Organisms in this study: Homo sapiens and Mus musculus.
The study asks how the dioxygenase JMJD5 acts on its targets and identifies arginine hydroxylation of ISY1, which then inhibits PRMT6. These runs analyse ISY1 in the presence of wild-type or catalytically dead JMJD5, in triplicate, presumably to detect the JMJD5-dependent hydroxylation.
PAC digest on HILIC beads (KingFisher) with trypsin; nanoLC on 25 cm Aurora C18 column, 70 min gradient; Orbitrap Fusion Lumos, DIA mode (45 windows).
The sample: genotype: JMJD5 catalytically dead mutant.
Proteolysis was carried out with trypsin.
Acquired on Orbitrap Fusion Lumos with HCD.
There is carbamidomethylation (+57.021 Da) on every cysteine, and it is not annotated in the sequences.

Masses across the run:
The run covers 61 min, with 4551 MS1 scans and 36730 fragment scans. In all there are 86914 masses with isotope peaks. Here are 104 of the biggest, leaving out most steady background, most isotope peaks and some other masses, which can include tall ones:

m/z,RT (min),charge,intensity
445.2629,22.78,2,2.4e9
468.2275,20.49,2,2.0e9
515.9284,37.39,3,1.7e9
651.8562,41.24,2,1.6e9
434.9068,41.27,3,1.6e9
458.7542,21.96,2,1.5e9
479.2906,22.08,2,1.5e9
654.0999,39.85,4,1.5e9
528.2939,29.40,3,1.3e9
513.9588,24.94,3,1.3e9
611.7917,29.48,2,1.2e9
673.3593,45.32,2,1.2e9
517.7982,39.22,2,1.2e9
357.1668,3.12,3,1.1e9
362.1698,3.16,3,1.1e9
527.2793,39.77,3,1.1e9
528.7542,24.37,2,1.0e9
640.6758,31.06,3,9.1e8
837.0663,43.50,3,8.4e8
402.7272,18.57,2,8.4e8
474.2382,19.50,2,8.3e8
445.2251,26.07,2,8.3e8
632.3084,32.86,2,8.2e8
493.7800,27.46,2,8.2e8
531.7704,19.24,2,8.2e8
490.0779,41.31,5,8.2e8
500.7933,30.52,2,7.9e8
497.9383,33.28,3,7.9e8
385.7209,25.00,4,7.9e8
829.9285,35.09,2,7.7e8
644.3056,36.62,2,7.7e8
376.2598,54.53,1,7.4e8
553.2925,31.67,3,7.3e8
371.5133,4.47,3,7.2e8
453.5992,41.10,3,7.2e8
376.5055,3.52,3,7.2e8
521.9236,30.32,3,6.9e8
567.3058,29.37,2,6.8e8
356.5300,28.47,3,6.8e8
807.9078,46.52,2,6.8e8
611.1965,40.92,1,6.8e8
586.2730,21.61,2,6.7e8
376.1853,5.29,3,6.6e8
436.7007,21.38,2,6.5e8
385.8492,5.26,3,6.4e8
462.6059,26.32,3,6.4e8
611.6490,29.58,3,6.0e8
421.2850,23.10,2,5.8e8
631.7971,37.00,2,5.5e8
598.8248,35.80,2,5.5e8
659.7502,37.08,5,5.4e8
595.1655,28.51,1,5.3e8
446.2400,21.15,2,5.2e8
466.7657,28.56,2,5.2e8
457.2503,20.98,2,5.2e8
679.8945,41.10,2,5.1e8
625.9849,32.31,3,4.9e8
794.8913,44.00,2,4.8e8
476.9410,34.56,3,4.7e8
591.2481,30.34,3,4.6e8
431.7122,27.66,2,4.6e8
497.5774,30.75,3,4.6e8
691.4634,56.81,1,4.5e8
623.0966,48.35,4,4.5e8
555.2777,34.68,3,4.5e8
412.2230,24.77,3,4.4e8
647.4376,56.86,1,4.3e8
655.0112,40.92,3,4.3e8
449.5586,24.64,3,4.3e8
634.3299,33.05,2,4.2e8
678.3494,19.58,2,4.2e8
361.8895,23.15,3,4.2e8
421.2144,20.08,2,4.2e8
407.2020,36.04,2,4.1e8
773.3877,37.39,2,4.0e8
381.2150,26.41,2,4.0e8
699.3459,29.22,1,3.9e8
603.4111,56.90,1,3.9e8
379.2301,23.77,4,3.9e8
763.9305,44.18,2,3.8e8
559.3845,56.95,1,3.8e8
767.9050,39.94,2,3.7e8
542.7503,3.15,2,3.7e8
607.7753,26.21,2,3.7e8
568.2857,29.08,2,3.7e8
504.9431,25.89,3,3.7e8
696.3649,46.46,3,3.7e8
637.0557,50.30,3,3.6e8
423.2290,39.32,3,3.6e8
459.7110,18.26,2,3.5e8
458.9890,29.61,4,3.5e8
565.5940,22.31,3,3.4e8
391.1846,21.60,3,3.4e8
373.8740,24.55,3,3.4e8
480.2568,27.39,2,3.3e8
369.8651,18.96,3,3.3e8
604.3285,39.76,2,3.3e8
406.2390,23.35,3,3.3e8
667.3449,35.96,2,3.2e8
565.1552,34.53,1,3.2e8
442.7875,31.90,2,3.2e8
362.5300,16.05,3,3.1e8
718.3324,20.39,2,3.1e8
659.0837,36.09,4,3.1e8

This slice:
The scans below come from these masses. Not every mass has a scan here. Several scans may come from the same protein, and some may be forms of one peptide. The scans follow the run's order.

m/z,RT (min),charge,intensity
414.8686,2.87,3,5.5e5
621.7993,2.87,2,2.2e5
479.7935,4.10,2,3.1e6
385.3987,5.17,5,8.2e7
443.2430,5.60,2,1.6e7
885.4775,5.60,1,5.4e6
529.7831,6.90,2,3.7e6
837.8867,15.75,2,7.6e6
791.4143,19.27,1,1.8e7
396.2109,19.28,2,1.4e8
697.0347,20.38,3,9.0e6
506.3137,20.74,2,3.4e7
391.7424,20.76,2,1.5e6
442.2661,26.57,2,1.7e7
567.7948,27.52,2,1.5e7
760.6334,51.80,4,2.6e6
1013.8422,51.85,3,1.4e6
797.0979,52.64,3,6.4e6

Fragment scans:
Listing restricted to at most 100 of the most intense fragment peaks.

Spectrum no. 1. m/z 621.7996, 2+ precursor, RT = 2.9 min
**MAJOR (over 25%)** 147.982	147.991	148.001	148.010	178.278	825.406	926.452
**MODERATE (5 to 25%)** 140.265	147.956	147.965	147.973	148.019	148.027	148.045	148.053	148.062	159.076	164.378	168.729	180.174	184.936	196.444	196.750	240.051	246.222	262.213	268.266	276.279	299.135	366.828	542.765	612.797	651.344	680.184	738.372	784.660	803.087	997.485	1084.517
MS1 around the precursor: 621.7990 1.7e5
Sequence: SASATSSSSSSRK
Assignment confidence: 0.99
Close rivals: none found
From: Cyclin-dependent kinase 13 (CDK13, Q14004)
Assignments:
* 159.08 = b2
* 299.14 = b4-H2O
* 542.77 = y11²⁺
* 612.80 = p-H2O²⁺
* 651.34 = y6
* 738.37 = y7
* 825.41 = y8
* 926.45 = y9
* 997.49 = y10
* 1084.52 = y11

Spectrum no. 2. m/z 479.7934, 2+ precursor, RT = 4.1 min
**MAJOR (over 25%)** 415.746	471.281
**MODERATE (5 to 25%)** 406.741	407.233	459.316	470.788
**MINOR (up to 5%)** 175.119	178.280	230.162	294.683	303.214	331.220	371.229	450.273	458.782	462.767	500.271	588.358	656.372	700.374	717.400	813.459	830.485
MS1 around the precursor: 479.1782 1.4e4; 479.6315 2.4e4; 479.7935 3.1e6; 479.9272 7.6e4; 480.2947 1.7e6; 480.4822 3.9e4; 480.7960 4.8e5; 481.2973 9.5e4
Sequence: KLEERRK
Assignment confidence: 0.95
Close rivals: none found
From: Cyclin-dependent kinase 13 (CDK13, Q14004)
Assignments:
* 294.68 = y4²⁺
* 303.21 = y2
* 371.23 = b3
* 406.74 = b6²⁺
* 407.23 = y6-NH3²⁺
* 415.75 = y6²⁺
* 459.32 = y3
* 470.79 = p-H2O²⁺
* 471.28 = p-NH3²⁺
* 500.27 = b4
* 588.36 = y4
* 656.37 = b5
* 700.37 = y5-NH3
* 717.40 = y5
* 813.46 = y6-NH3
* 830.49 = y6

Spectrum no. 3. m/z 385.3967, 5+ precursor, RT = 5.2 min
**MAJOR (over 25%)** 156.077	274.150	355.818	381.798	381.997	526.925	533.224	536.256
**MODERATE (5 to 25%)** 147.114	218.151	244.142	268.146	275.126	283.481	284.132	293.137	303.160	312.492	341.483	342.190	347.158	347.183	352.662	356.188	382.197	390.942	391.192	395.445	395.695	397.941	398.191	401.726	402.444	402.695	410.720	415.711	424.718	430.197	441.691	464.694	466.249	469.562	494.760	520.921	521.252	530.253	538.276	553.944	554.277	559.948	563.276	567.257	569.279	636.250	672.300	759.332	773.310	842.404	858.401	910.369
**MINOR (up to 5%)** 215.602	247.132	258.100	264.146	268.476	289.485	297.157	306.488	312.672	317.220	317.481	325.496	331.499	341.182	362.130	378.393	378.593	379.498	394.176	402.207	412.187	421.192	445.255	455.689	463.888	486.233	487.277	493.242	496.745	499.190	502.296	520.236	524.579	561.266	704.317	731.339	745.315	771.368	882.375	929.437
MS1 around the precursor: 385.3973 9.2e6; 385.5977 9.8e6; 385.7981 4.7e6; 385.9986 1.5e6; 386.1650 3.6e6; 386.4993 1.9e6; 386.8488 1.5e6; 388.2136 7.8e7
Sequence: SRSRHSHSGEERAEVAK
Assignment confidence: 0.99
Close rivals: none found
From: Cyclin-dependent kinase 13 (CDK13, Q14004)
Assignments:
* 147.11 = y1
* 218.15 = y2
* 244.14 = b2
* 283.48 = b7³⁺
* 312.49 = b8³⁺
* 312.67 = b5²⁺
* 317.22 = y3
* 331.50 = b9³⁺
* 347.18 = b6-H2O²⁺
* 356.19 = b6²⁺
* 381.80 = p-H2O⁵⁺
* 382.00 = p-NH3⁵⁺
* 382.20 = p-NH3⁵⁺ iso1
* 401.73 = y7²⁺
* 415.71 = b7-H2O²⁺
* 424.72 = b7²⁺
* 466.25 = y8²⁺
* 469.56 = b12³⁺
* 486.23 = int(EERA)
* 487.28 = b4
* 493.24 = b13³⁺
* 494.76 = y9²⁺
* 496.75 = b9²⁺
* 536.26 = b14³⁺
* 538.28 = y10²⁺
* 561.27 = b10²⁺
* 569.28 = b15³⁺

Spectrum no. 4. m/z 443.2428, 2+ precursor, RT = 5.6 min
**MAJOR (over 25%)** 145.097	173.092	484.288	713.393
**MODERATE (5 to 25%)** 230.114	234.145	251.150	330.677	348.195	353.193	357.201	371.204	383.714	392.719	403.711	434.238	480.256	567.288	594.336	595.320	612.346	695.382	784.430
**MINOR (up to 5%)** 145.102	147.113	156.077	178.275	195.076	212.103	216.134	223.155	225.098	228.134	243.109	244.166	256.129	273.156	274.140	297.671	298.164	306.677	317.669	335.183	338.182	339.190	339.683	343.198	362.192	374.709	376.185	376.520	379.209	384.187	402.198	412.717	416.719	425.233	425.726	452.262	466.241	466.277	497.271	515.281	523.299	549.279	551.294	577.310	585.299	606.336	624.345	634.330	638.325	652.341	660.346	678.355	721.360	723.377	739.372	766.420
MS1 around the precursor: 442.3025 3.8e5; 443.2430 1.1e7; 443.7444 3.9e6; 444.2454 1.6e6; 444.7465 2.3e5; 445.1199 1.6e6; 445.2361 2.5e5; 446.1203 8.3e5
Sequence: TATQLHSK
Assignment confidence: 0.99
Close rivals: none found
From: Cyclin-dependent kinase 13 (CDK13, Q14004)
Assignments:
* 145.10 = a2
* 147.11 = y1
* 173.09 = b2
* 212.10 = int(TQ-H2O)
* 216.13 = y2-H2O
* 223.16 = int(LH-CO)
* 225.10 = int(HS)
* 230.11 = int(TQ)
* 234.15 = y2
* 251.15 = int(LH)
* 256.13 = b3-H2O
* 274.14 = b3
* 297.67 = y5-H2O²⁺
* 298.16 = y5-NH3²⁺
* 306.68 = y5²⁺
* 317.67 = b6-H2O²⁺
* 338.18 = int(LHS)
* 343.20 = int(TQL)
* 348.20 = y6-H2O²⁺
* 353.19 = y3-H2O
* 357.20 = y6²⁺
* 371.20 = y3
* 379.21 = int(QLH)
* 383.71 = y7-H2O²⁺
* 384.19 = b4-H2O
* 392.72 = y7²⁺
* 402.20 = b4
* 434.24 = p-H2O²⁺
* 466.24 = int(QLHS)
* 466.28 = y4-H2O
* 480.26 = int(TQLH)
* 484.29 = y4
* 497.27 = b5-H2O
* 515.28 = b5
* 594.34 = y5-H2O
* 595.32 = y5-NH3
* 612.35 = y5
* 624.35 = a6
* 634.33 = b6-H2O
* 652.34 = b6
* 695.38 = y6-H2O
* 713.39 = y6
* 721.36 = b7-H2O
* 739.37 = b7
* 766.42 = y7-H2O
* 784.43 = y7

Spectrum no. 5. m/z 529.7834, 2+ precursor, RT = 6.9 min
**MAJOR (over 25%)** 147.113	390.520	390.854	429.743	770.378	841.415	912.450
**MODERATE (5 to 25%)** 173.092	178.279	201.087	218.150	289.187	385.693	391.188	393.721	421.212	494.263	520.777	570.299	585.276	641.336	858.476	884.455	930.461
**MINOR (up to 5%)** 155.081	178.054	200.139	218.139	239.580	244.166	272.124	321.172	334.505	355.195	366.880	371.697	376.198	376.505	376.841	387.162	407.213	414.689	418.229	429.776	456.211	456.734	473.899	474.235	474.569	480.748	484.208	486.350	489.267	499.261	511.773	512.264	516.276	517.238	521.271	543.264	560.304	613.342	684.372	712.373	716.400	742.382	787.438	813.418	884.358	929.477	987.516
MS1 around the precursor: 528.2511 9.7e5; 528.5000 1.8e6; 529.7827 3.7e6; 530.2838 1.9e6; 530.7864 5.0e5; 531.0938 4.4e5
Sequence: AEAARAAEAAK
Assignment confidence: 0.99
Close rivals: none found
From: Cyclin-dependent kinase 13 (CDK13, Q14004)
Assignments:
* 147.11 = y1
* 173.09 = a2
* 200.14 = y2-H2O
* 201.09 = b2
* 218.15 = y2
* 272.12 = b3
* 289.19 = y3
* 321.17 = b7²⁺
* 385.69 = b8²⁺
* 418.23 = y4
* 421.21 = b9²⁺
* 429.74 = y9²⁺
* 456.73 = b10²⁺
* 489.27 = y5
* 494.26 = y10²⁺
* 499.26 = b5
* 520.78 = p-H2O²⁺
* 521.27 = p-NH3²⁺
* 560.30 = y6
* 570.30 = b6
* 613.34 = a7
* 641.34 = b7
* 716.40 = y7
* 742.38 = a8
* 770.38 = b8
* 787.44 = y8
* 813.42 = a9
* 841.42 = b9
* 858.48 = y9
* 884.46 = a10
* 912.45 = b10
* 987.52 = y10

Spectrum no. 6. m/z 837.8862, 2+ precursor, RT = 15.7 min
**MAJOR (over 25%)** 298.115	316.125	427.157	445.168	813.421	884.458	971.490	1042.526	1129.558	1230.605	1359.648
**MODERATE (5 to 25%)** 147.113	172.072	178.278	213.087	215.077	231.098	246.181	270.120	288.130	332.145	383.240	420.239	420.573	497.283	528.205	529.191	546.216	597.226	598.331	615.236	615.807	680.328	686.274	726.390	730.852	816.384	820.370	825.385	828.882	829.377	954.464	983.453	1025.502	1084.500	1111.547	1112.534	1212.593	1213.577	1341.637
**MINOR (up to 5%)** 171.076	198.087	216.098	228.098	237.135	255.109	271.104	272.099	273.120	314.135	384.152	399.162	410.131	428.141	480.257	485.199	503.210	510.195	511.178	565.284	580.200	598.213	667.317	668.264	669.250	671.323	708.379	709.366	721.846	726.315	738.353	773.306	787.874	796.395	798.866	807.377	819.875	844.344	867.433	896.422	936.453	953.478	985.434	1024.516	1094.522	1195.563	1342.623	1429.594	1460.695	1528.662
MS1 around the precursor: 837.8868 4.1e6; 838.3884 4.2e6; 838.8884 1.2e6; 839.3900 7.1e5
Sequence: [Carbamyl]-GNTETSASASQTNHVK
Assignment confidence: 0.90
Close rivals: none found
From: Cyclin-dependent kinase 13 (CDK13, Q14004)
Assignments:
* 147.11 = y1
* 198.09 = int(NT-H2O)
* 213.09 = int(TE-H2O)
* 215.08 = b2
* 216.10 = int(NT)
* 231.10 = int(TE)
* 237.14 = int(HV)
* 246.18 = y2
* 288.13 = a3
* 298.12 = b3-H2O
* 314.14 = int(TET-H2O)
* 316.13 = b3
* 332.15 = int(TET)
* 383.24 = y3
* 427.16 = b4-H2O
* 428.14 = b4-NH3
* 445.17 = b4
* 480.26 = y4-NH3
* 497.28 = y4
* 528.21 = b5-H2O
* 529.19 = b5-NH3
* 546.22 = b5
* 565.28 = y11²⁺
* 598.33 = y5
* 615.24 = b6-H2O
* 615.81 = y12²⁺
* 671.32 = y13-H2O²⁺
* 680.33 = y13²⁺
* 686.27 = b7-H2O
* 708.38 = y6-H2O
* 709.37 = y6-NH3
* 721.85 = y14-H2O²⁺
* 726.39 = y6
* 730.85 = y14²⁺
* 773.31 = b8-H2O
* 787.87 = y15²⁺
* 796.40 = y7-NH3
* 813.42 = y7
* 828.88 = p-H2O²⁺
* 829.38 = p-NH3²⁺
* 844.34 = b9-H2O
* 867.43 = y8-NH3
* 884.46 = y8
* 953.48 = y9-H2O
* 954.46 = y9-NH3
* 971.49 = y9
* 1024.52 = y10-H2O
* 1025.50 = y10-NH3
* 1042.53 = y10
* 1111.55 = y11-H2O
* 1112.53 = y11-NH3
* 1129.56 = y11
* 1212.59 = y12-H2O
* 1213.58 = y12-NH3
* 1230.61 = y12
* 1341.64 = y13-H2O
* 1342.62 = y13-NH3
* 1359.65 = y13
* 1429.59 = b14
* 1460.70 = y14
* 1528.66 = b15

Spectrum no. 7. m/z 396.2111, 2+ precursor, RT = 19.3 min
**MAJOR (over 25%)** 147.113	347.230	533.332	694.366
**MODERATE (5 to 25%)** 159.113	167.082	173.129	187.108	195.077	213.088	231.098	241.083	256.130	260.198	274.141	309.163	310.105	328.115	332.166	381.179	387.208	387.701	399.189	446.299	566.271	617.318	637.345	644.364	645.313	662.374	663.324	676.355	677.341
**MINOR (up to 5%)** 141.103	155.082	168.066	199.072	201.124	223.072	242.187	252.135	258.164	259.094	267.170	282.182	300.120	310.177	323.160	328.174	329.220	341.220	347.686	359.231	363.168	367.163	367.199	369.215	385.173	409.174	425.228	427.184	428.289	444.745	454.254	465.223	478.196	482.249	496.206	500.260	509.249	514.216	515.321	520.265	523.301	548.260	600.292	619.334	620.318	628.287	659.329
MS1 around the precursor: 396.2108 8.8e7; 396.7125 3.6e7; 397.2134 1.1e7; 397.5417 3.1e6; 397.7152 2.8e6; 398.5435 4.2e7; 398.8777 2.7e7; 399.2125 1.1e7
Sequence: EESVSLK
Assignment confidence: 0.98
Close rivals: none found
From: Cyclin-dependent kinase 13 (CDK13, Q14004)
Assignments:
* 147.11 = y1
* 159.11 = int(SV-CO)
* 173.13 = int(SL-CO)
* 187.11 = int(SV)
* 201.12 = int(SL)
* 231.10 = a2
* 241.08 = b2-H2O
* 242.19 = y2-H2O
* 256.13 = int(SVS-H2O)
* 258.16 = y5-H2O²⁺
* 259.09 = b2
* 260.20 = y2
* 267.17 = y5²⁺
* 274.14 = int(SVS)
* 328.12 = b3-H2O
* 329.22 = y3-H2O
* 347.23 = y3
* 387.21 = p-H2O²⁺
* 387.70 = p-NH3²⁺
* 427.18 = b4-H2O
* 428.29 = y4-H2O
* 446.30 = y4
* 514.22 = b5-H2O
* 515.32 = y5-H2O
* 533.33 = y5
* 617.32 = a6
* 644.36 = y6-H2O
* 645.31 = b6
* 662.37 = y6

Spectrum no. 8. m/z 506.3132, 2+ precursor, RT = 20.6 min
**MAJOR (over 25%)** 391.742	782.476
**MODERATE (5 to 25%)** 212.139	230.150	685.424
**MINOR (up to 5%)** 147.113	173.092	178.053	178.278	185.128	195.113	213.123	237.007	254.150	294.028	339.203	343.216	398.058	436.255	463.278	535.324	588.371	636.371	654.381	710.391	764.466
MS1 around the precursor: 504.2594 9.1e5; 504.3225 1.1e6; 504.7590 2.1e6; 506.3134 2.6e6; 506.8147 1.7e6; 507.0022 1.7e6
Sequence: TKPPLQVTK
Assignment confidence: 0.99
Close rivals: none found
From: Cyclin-dependent kinase 13 (CDK13, Q14004)
Assignments:
* 147.11 = y1
* 195.11 = int(PP)
* 212.14 = b2-H2O
* 213.12 = b2-NH3
* 230.15 = b2
* 339.20 = int(PLQ)
* 343.22 = y6²⁺
* 391.74 = y7²⁺
* 436.26 = int(PPLQ)
* 535.32 = int(PPLQV)
* 588.37 = y5
* 636.37 = int(PPLQVT)
* 685.42 = y6
* 764.47 = b7
* 782.48 = y7

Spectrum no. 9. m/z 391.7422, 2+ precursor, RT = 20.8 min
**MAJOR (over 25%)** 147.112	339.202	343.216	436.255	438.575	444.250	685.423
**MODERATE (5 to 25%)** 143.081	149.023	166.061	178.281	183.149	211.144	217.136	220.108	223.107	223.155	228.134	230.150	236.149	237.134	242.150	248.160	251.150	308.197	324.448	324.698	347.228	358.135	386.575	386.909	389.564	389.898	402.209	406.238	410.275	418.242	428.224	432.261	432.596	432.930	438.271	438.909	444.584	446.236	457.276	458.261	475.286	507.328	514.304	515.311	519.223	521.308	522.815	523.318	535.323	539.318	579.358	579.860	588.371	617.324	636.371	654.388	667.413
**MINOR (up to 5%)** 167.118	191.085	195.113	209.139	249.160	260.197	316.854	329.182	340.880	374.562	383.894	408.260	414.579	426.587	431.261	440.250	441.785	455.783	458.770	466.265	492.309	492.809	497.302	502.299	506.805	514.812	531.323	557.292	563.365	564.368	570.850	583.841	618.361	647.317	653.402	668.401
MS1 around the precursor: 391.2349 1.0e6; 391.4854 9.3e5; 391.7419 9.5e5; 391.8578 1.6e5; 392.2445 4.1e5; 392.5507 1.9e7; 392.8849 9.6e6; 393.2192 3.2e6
Against scan 8, this peptide measures about 229.14 Da lighter. Recurring here: that scan's y1, y5, y6 and y6²⁺. Shifted by that mass: that scan's b7 to 535.32 (b5 here).
Sequence: PPLQVTK
Assignment confidence: 0.85
Close rivals: PPIQVTK (0.10)
Mass alone cannot separate the I and L versions.
From: Cyclin-dependent kinase 13 (CDK13, Q14004) (or a close relative)
Assignments for the leading candidate:
* 147.11 = y1
* 167.12 = a2
* 195.11 = b2
* 230.15 = y2-H2O
* 248.16 = y2
* 308.20 = b3
* 329.18 = int(QVT)
* 339.20 = int(PLQ)
* 343.22 = y6²⁺
* 347.23 = y3
* 408.26 = a4
* 418.24 = b4-H2O
* 436.26 = b4
* 438.27 = int(PLQV)
* 457.28 = y4-H2O
* 458.26 = y4-NH3
* 475.29 = y4
* 507.33 = a5
* 535.32 = b5
* 539.32 = int(PLQVT)
* 588.37 = y5
* 618.36 = b6-H2O
* 636.37 = b6
* 667.41 = y6-H2O
* 668.40 = y6-NH3
* 685.42 = y6

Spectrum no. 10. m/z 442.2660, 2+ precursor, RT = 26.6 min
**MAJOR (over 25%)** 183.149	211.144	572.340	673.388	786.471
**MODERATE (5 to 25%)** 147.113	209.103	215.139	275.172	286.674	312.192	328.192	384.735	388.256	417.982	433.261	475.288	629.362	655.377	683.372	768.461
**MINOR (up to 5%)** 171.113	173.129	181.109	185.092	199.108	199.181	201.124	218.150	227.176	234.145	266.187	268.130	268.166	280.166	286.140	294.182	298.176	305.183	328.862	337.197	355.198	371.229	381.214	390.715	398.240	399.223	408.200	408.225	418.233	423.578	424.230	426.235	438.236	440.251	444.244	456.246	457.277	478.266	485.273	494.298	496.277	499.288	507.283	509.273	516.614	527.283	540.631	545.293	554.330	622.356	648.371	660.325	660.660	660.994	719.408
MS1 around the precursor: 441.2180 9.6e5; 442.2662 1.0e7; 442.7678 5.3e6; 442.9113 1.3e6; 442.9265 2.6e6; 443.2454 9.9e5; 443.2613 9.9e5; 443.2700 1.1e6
Sequence: PLTPSIGAK
Assignment confidence: 0.99
Close rivals: none found
From: Cyclin-dependent kinase 13 (CDK13, Q14004)
Assignments:
* 147.11 = y1
* 171.11 = int(IG)
* 183.15 = a2
* 185.09 = int(PS)
* 199.11 = int(TP)
* 201.12 = y2-NH3
* 211.14 = b2
* 215.14 = int(LT)
* 218.15 = y2
* 268.13 = int(TPS-H2O)
* 275.17 = y3
* 280.17 = int(PSI-H2O)
* 286.14 = int(TPS)
* 286.67 = y6²⁺
* 294.18 = b3-H2O
* 298.18 = int(PSI)
* 312.19 = b3
* 328.19 = y7-H2O²⁺
* 337.20 = y7²⁺
* 355.20 = int(PSIG)
* 371.23 = y4-NH3
* 384.74 = y8-H2O²⁺
* 388.26 = y4
* 399.22 = int(LTPS)
* 426.24 = int(PSIGA)
* 433.26 = p-H2O²⁺
* 457.28 = y5-H2O
* 475.29 = y5
* 478.27 = b5-H2O
* 496.28 = b5
* 554.33 = y6-H2O
* 572.34 = y6
* 648.37 = b7-H2O
* 655.38 = y7-H2O
* 673.39 = y7
* 719.41 = b8-H2O
* 768.46 = y8-H2O
* 786.47 = y8

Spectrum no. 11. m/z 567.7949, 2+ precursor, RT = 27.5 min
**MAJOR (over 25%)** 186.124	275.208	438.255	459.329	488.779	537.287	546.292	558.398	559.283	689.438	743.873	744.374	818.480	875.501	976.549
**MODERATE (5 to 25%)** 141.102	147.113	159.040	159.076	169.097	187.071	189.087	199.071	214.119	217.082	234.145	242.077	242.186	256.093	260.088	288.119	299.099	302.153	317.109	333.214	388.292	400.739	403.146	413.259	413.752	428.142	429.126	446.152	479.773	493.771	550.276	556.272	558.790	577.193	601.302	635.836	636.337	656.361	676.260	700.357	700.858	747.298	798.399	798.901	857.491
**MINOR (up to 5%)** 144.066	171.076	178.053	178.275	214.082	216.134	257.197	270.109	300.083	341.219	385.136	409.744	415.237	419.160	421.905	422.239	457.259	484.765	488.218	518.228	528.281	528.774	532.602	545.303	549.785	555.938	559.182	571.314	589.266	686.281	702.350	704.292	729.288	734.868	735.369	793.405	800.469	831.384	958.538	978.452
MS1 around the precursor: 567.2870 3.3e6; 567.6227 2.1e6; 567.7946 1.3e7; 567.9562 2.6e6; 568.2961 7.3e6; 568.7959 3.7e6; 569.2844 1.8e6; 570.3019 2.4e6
Sequence: [Carbamyl]-DTGEMVALKK
Assignment confidence: 0.80
Close rivals: none found
From: Cyclin-dependent kinase 13 (CDK13, Q14004), if the peptide is right
Assignments:
* 147.11 = y1
* 159.04 = b1
* 159.08 = int(TG)
* 187.07 = int(GE)
* 242.08 = b2-H2O
* 242.19 = int(LK)
* 257.20 = y2-H2O
* 260.09 = b2
* 270.11 = int(TGE-H2O)
* 275.21 = y2
* 288.12 = int(TGE)
* 299.10 = b3-H2O
* 302.15 = int(MVA)
* 317.11 = b3
* 388.29 = y3
* 400.74 = y7-H2O²⁺
* 409.74 = y7²⁺
* 415.24 = int(MVAL)
* 419.16 = int(TGEM)
* 428.14 = b4-H2O
* 438.26 = y8²⁺
* 446.15 = b4
* 459.33 = y4
* 479.77 = y9-H2O²⁺
* 488.78 = y9²⁺
* 558.40 = y5
* 558.79 = p-H2O²⁺
* 559.18 = b5-H2O
* 559.28 = p-NH3²⁺
* 577.19 = b5
* 676.26 = b6
* 689.44 = y6
* 729.29 = b7-H2O
* 747.30 = b7
* 800.47 = y7-H2O
* 818.48 = y7
* 857.49 = y8-H2O
* 875.50 = y8
* 958.54 = y9-H2O
* 976.55 = y9

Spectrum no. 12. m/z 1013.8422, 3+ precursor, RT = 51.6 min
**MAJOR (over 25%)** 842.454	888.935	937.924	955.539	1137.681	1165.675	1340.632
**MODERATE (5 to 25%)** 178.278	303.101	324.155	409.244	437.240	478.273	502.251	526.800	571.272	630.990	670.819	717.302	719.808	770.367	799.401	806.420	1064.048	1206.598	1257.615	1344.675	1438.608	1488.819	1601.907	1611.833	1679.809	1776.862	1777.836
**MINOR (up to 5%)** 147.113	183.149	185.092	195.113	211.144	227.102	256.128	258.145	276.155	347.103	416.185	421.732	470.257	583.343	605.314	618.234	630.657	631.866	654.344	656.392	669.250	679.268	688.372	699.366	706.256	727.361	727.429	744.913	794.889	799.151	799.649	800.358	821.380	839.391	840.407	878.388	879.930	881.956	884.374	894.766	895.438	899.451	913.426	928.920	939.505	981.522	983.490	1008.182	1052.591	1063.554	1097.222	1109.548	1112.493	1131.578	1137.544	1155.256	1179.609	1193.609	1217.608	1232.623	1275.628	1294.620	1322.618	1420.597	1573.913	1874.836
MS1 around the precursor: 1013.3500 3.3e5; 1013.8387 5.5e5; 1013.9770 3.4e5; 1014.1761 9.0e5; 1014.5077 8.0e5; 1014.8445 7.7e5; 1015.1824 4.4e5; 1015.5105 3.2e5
Sequence: LRCLLADLPLPPELPGGDDLSKS[Phospho]PEEK
Assignment confidence: 0.99
Close rivals: none found
From: Cyclin-dependent kinase 13 (CDK13, Q14004)
Assignments:
* 147.11 = y1
* 183.15 = int(LP-CO)
* 195.11 = int(PP)
* 211.14 = int(LP)
* 227.10 = int(PE)
* 258.15 = y2-H2O
* 276.16 = y2
* 324.16 = int(PPE)
* 421.73 = b7²⁺
* 437.24 = int(LPPE)
* 478.27 = b8²⁺
* 502.25 = y4
* 526.80 = b9²⁺
* 571.27 = y5-H3PO4
* 583.34 = b10²⁺
* 631.87 = b11²⁺
* 656.39 = b5
* 669.25 = y5
* 670.82 = y13-H3PO4²⁺
* 699.37 = y6-H3PO4
* 719.81 = y13²⁺
* 727.36 = y14-H3PO4²⁺
* 727.43 = b6
* 744.91 = b13²⁺
* 840.41 = y16-H3PO4²⁺
* 842.45 = b7
* 884.37 = y7
* 888.94 = y17-H3PO4²⁺
* 928.92 = y17-H2O²⁺
* 937.92 = y17²⁺
* 955.54 = b8
* 1052.59 = b9
* 1112.49 = y9
* 1137.68 = a10
* 1165.68 = b10
* 1340.63 = y13-H3PO4
* 1420.60 = y13-H2O
* 1438.61 = y13
* 1488.82 = b13
* 1573.91 = a14
* 1601.91 = b14
* 1679.81 = y16-H3PO4
* 1776.86 = y17-H3PO4
* 1874.84 = y17

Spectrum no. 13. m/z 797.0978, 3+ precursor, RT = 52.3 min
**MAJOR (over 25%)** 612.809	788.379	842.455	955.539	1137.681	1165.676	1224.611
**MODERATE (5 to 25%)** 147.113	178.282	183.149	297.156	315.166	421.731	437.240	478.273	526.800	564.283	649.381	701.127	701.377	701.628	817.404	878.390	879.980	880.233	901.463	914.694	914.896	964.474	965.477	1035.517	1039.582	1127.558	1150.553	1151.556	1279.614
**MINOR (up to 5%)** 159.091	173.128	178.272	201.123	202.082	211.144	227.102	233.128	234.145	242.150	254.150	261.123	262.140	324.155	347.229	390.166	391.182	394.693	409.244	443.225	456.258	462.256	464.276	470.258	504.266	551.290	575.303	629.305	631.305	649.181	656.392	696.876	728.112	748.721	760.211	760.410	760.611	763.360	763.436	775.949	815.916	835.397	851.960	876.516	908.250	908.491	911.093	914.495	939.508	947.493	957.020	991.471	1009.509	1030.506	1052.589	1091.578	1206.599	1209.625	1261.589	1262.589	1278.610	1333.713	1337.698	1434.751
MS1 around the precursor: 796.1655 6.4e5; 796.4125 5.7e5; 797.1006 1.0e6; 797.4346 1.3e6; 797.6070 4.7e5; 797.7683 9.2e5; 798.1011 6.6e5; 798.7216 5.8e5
Relative to scan 12, the neutral mass is about 650.23 Da lighter. Shared peaks include scan 12's b7, b7²⁺, b8, b8²⁺, b9, b9²⁺, b10 and y1. Moved by the same mass, divided by the ion's charge: scan 12's y7 to 234.15 (y2 here), y9 to 462.26 (y4 here), y13 to 788.38 (y8 here), y13²⁺ to 394.69 (y8²⁺ here), y17 to 1224.61 (y12 here).
Sequence: LRCLLADLPLPPELPGGDDLSK
Assignment confidence: 0.99
Close rivals: none found
From: Cyclin-dependent kinase 13 (CDK13, Q14004)
Assignments:
* 147.11 = y1
* 173.13 = int(LS-CO)
* 183.15 = int(LP-CO)
* 201.12 = int(LS)
* 211.14 = int(LP)
* 227.10 = int(PE)
* 234.15 = y2
* 324.16 = int(PPE)
* 347.23 = y3
* 394.69 = y8²⁺
* 421.73 = b7²⁺
* 437.24 = int(LPPE)
* 462.26 = y4
* 478.27 = b8²⁺
* 526.80 = b9²⁺
* 564.28 = y11²⁺
* 612.81 = y12²⁺
* 656.39 = b5
* 788.38 = y8
* 842.46 = b7
* 901.46 = y9
* 955.54 = b8
* 1030.51 = y10
* 1052.59 = b9
* 1127.56 = y11
* 1137.68 = a10
* 1165.68 = b10
* 1206.60 = y12-H2O
* 1224.61 = y12
* 1337.70 = y13
* 1434.75 = y14

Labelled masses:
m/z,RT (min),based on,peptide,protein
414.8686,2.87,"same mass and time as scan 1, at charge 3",SASATSSSSSSRK,CDK13
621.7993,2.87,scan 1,SASATSSSSSSRK,CDK13
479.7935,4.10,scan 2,KLEERRK,CDK13
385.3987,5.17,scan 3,SRSRHSHSGEERAEVAK,CDK13
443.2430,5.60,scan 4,TATQLHSK,CDK13
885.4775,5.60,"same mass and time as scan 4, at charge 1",TATQLHSK,CDK13
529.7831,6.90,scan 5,AEAARAAEAAK,CDK13
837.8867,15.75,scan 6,[Carbamyl]-GNTETSASASQTNHVK,CDK13
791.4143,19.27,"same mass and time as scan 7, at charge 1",EESVSLK,CDK13
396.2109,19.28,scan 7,EESVSLK,CDK13
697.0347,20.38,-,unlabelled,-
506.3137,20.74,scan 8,TKPPLQVTK,CDK13
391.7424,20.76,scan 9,PPLQVTK,CDK13 (or a close relative)
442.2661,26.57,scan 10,PLTPSIGAK,CDK13
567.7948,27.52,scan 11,[Carbamyl]-DTGEMVALKK (uncertain),"CDK13, if the peptide is right"
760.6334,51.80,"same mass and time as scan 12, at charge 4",LRCLLADLPLPPELPGGDDLSKS[Phospho]PEEK,CDK13
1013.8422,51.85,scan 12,LRCLLADLPLPPELPGGDDLSKS[Phospho]PEEK,CDK13
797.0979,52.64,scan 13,LRCLLADLPLPPELPGGDDLSK,CDK13

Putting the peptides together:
- Scans 1, 2, 3, 4, 5, 6, 7, 8, 9, 10, 12 and 13: 12 peptides of Cyclin-dependent kinase 13 (CDK13, Q14004). These scans cover residues 21-27, 231-247, 260-272, 462-472, 498-513, 539-547, 575-581, 586-594, 642-668 and 670-677 of its 1512 residues. 1 of the peptides could also come from a close relative. Scan 11 may belong here too.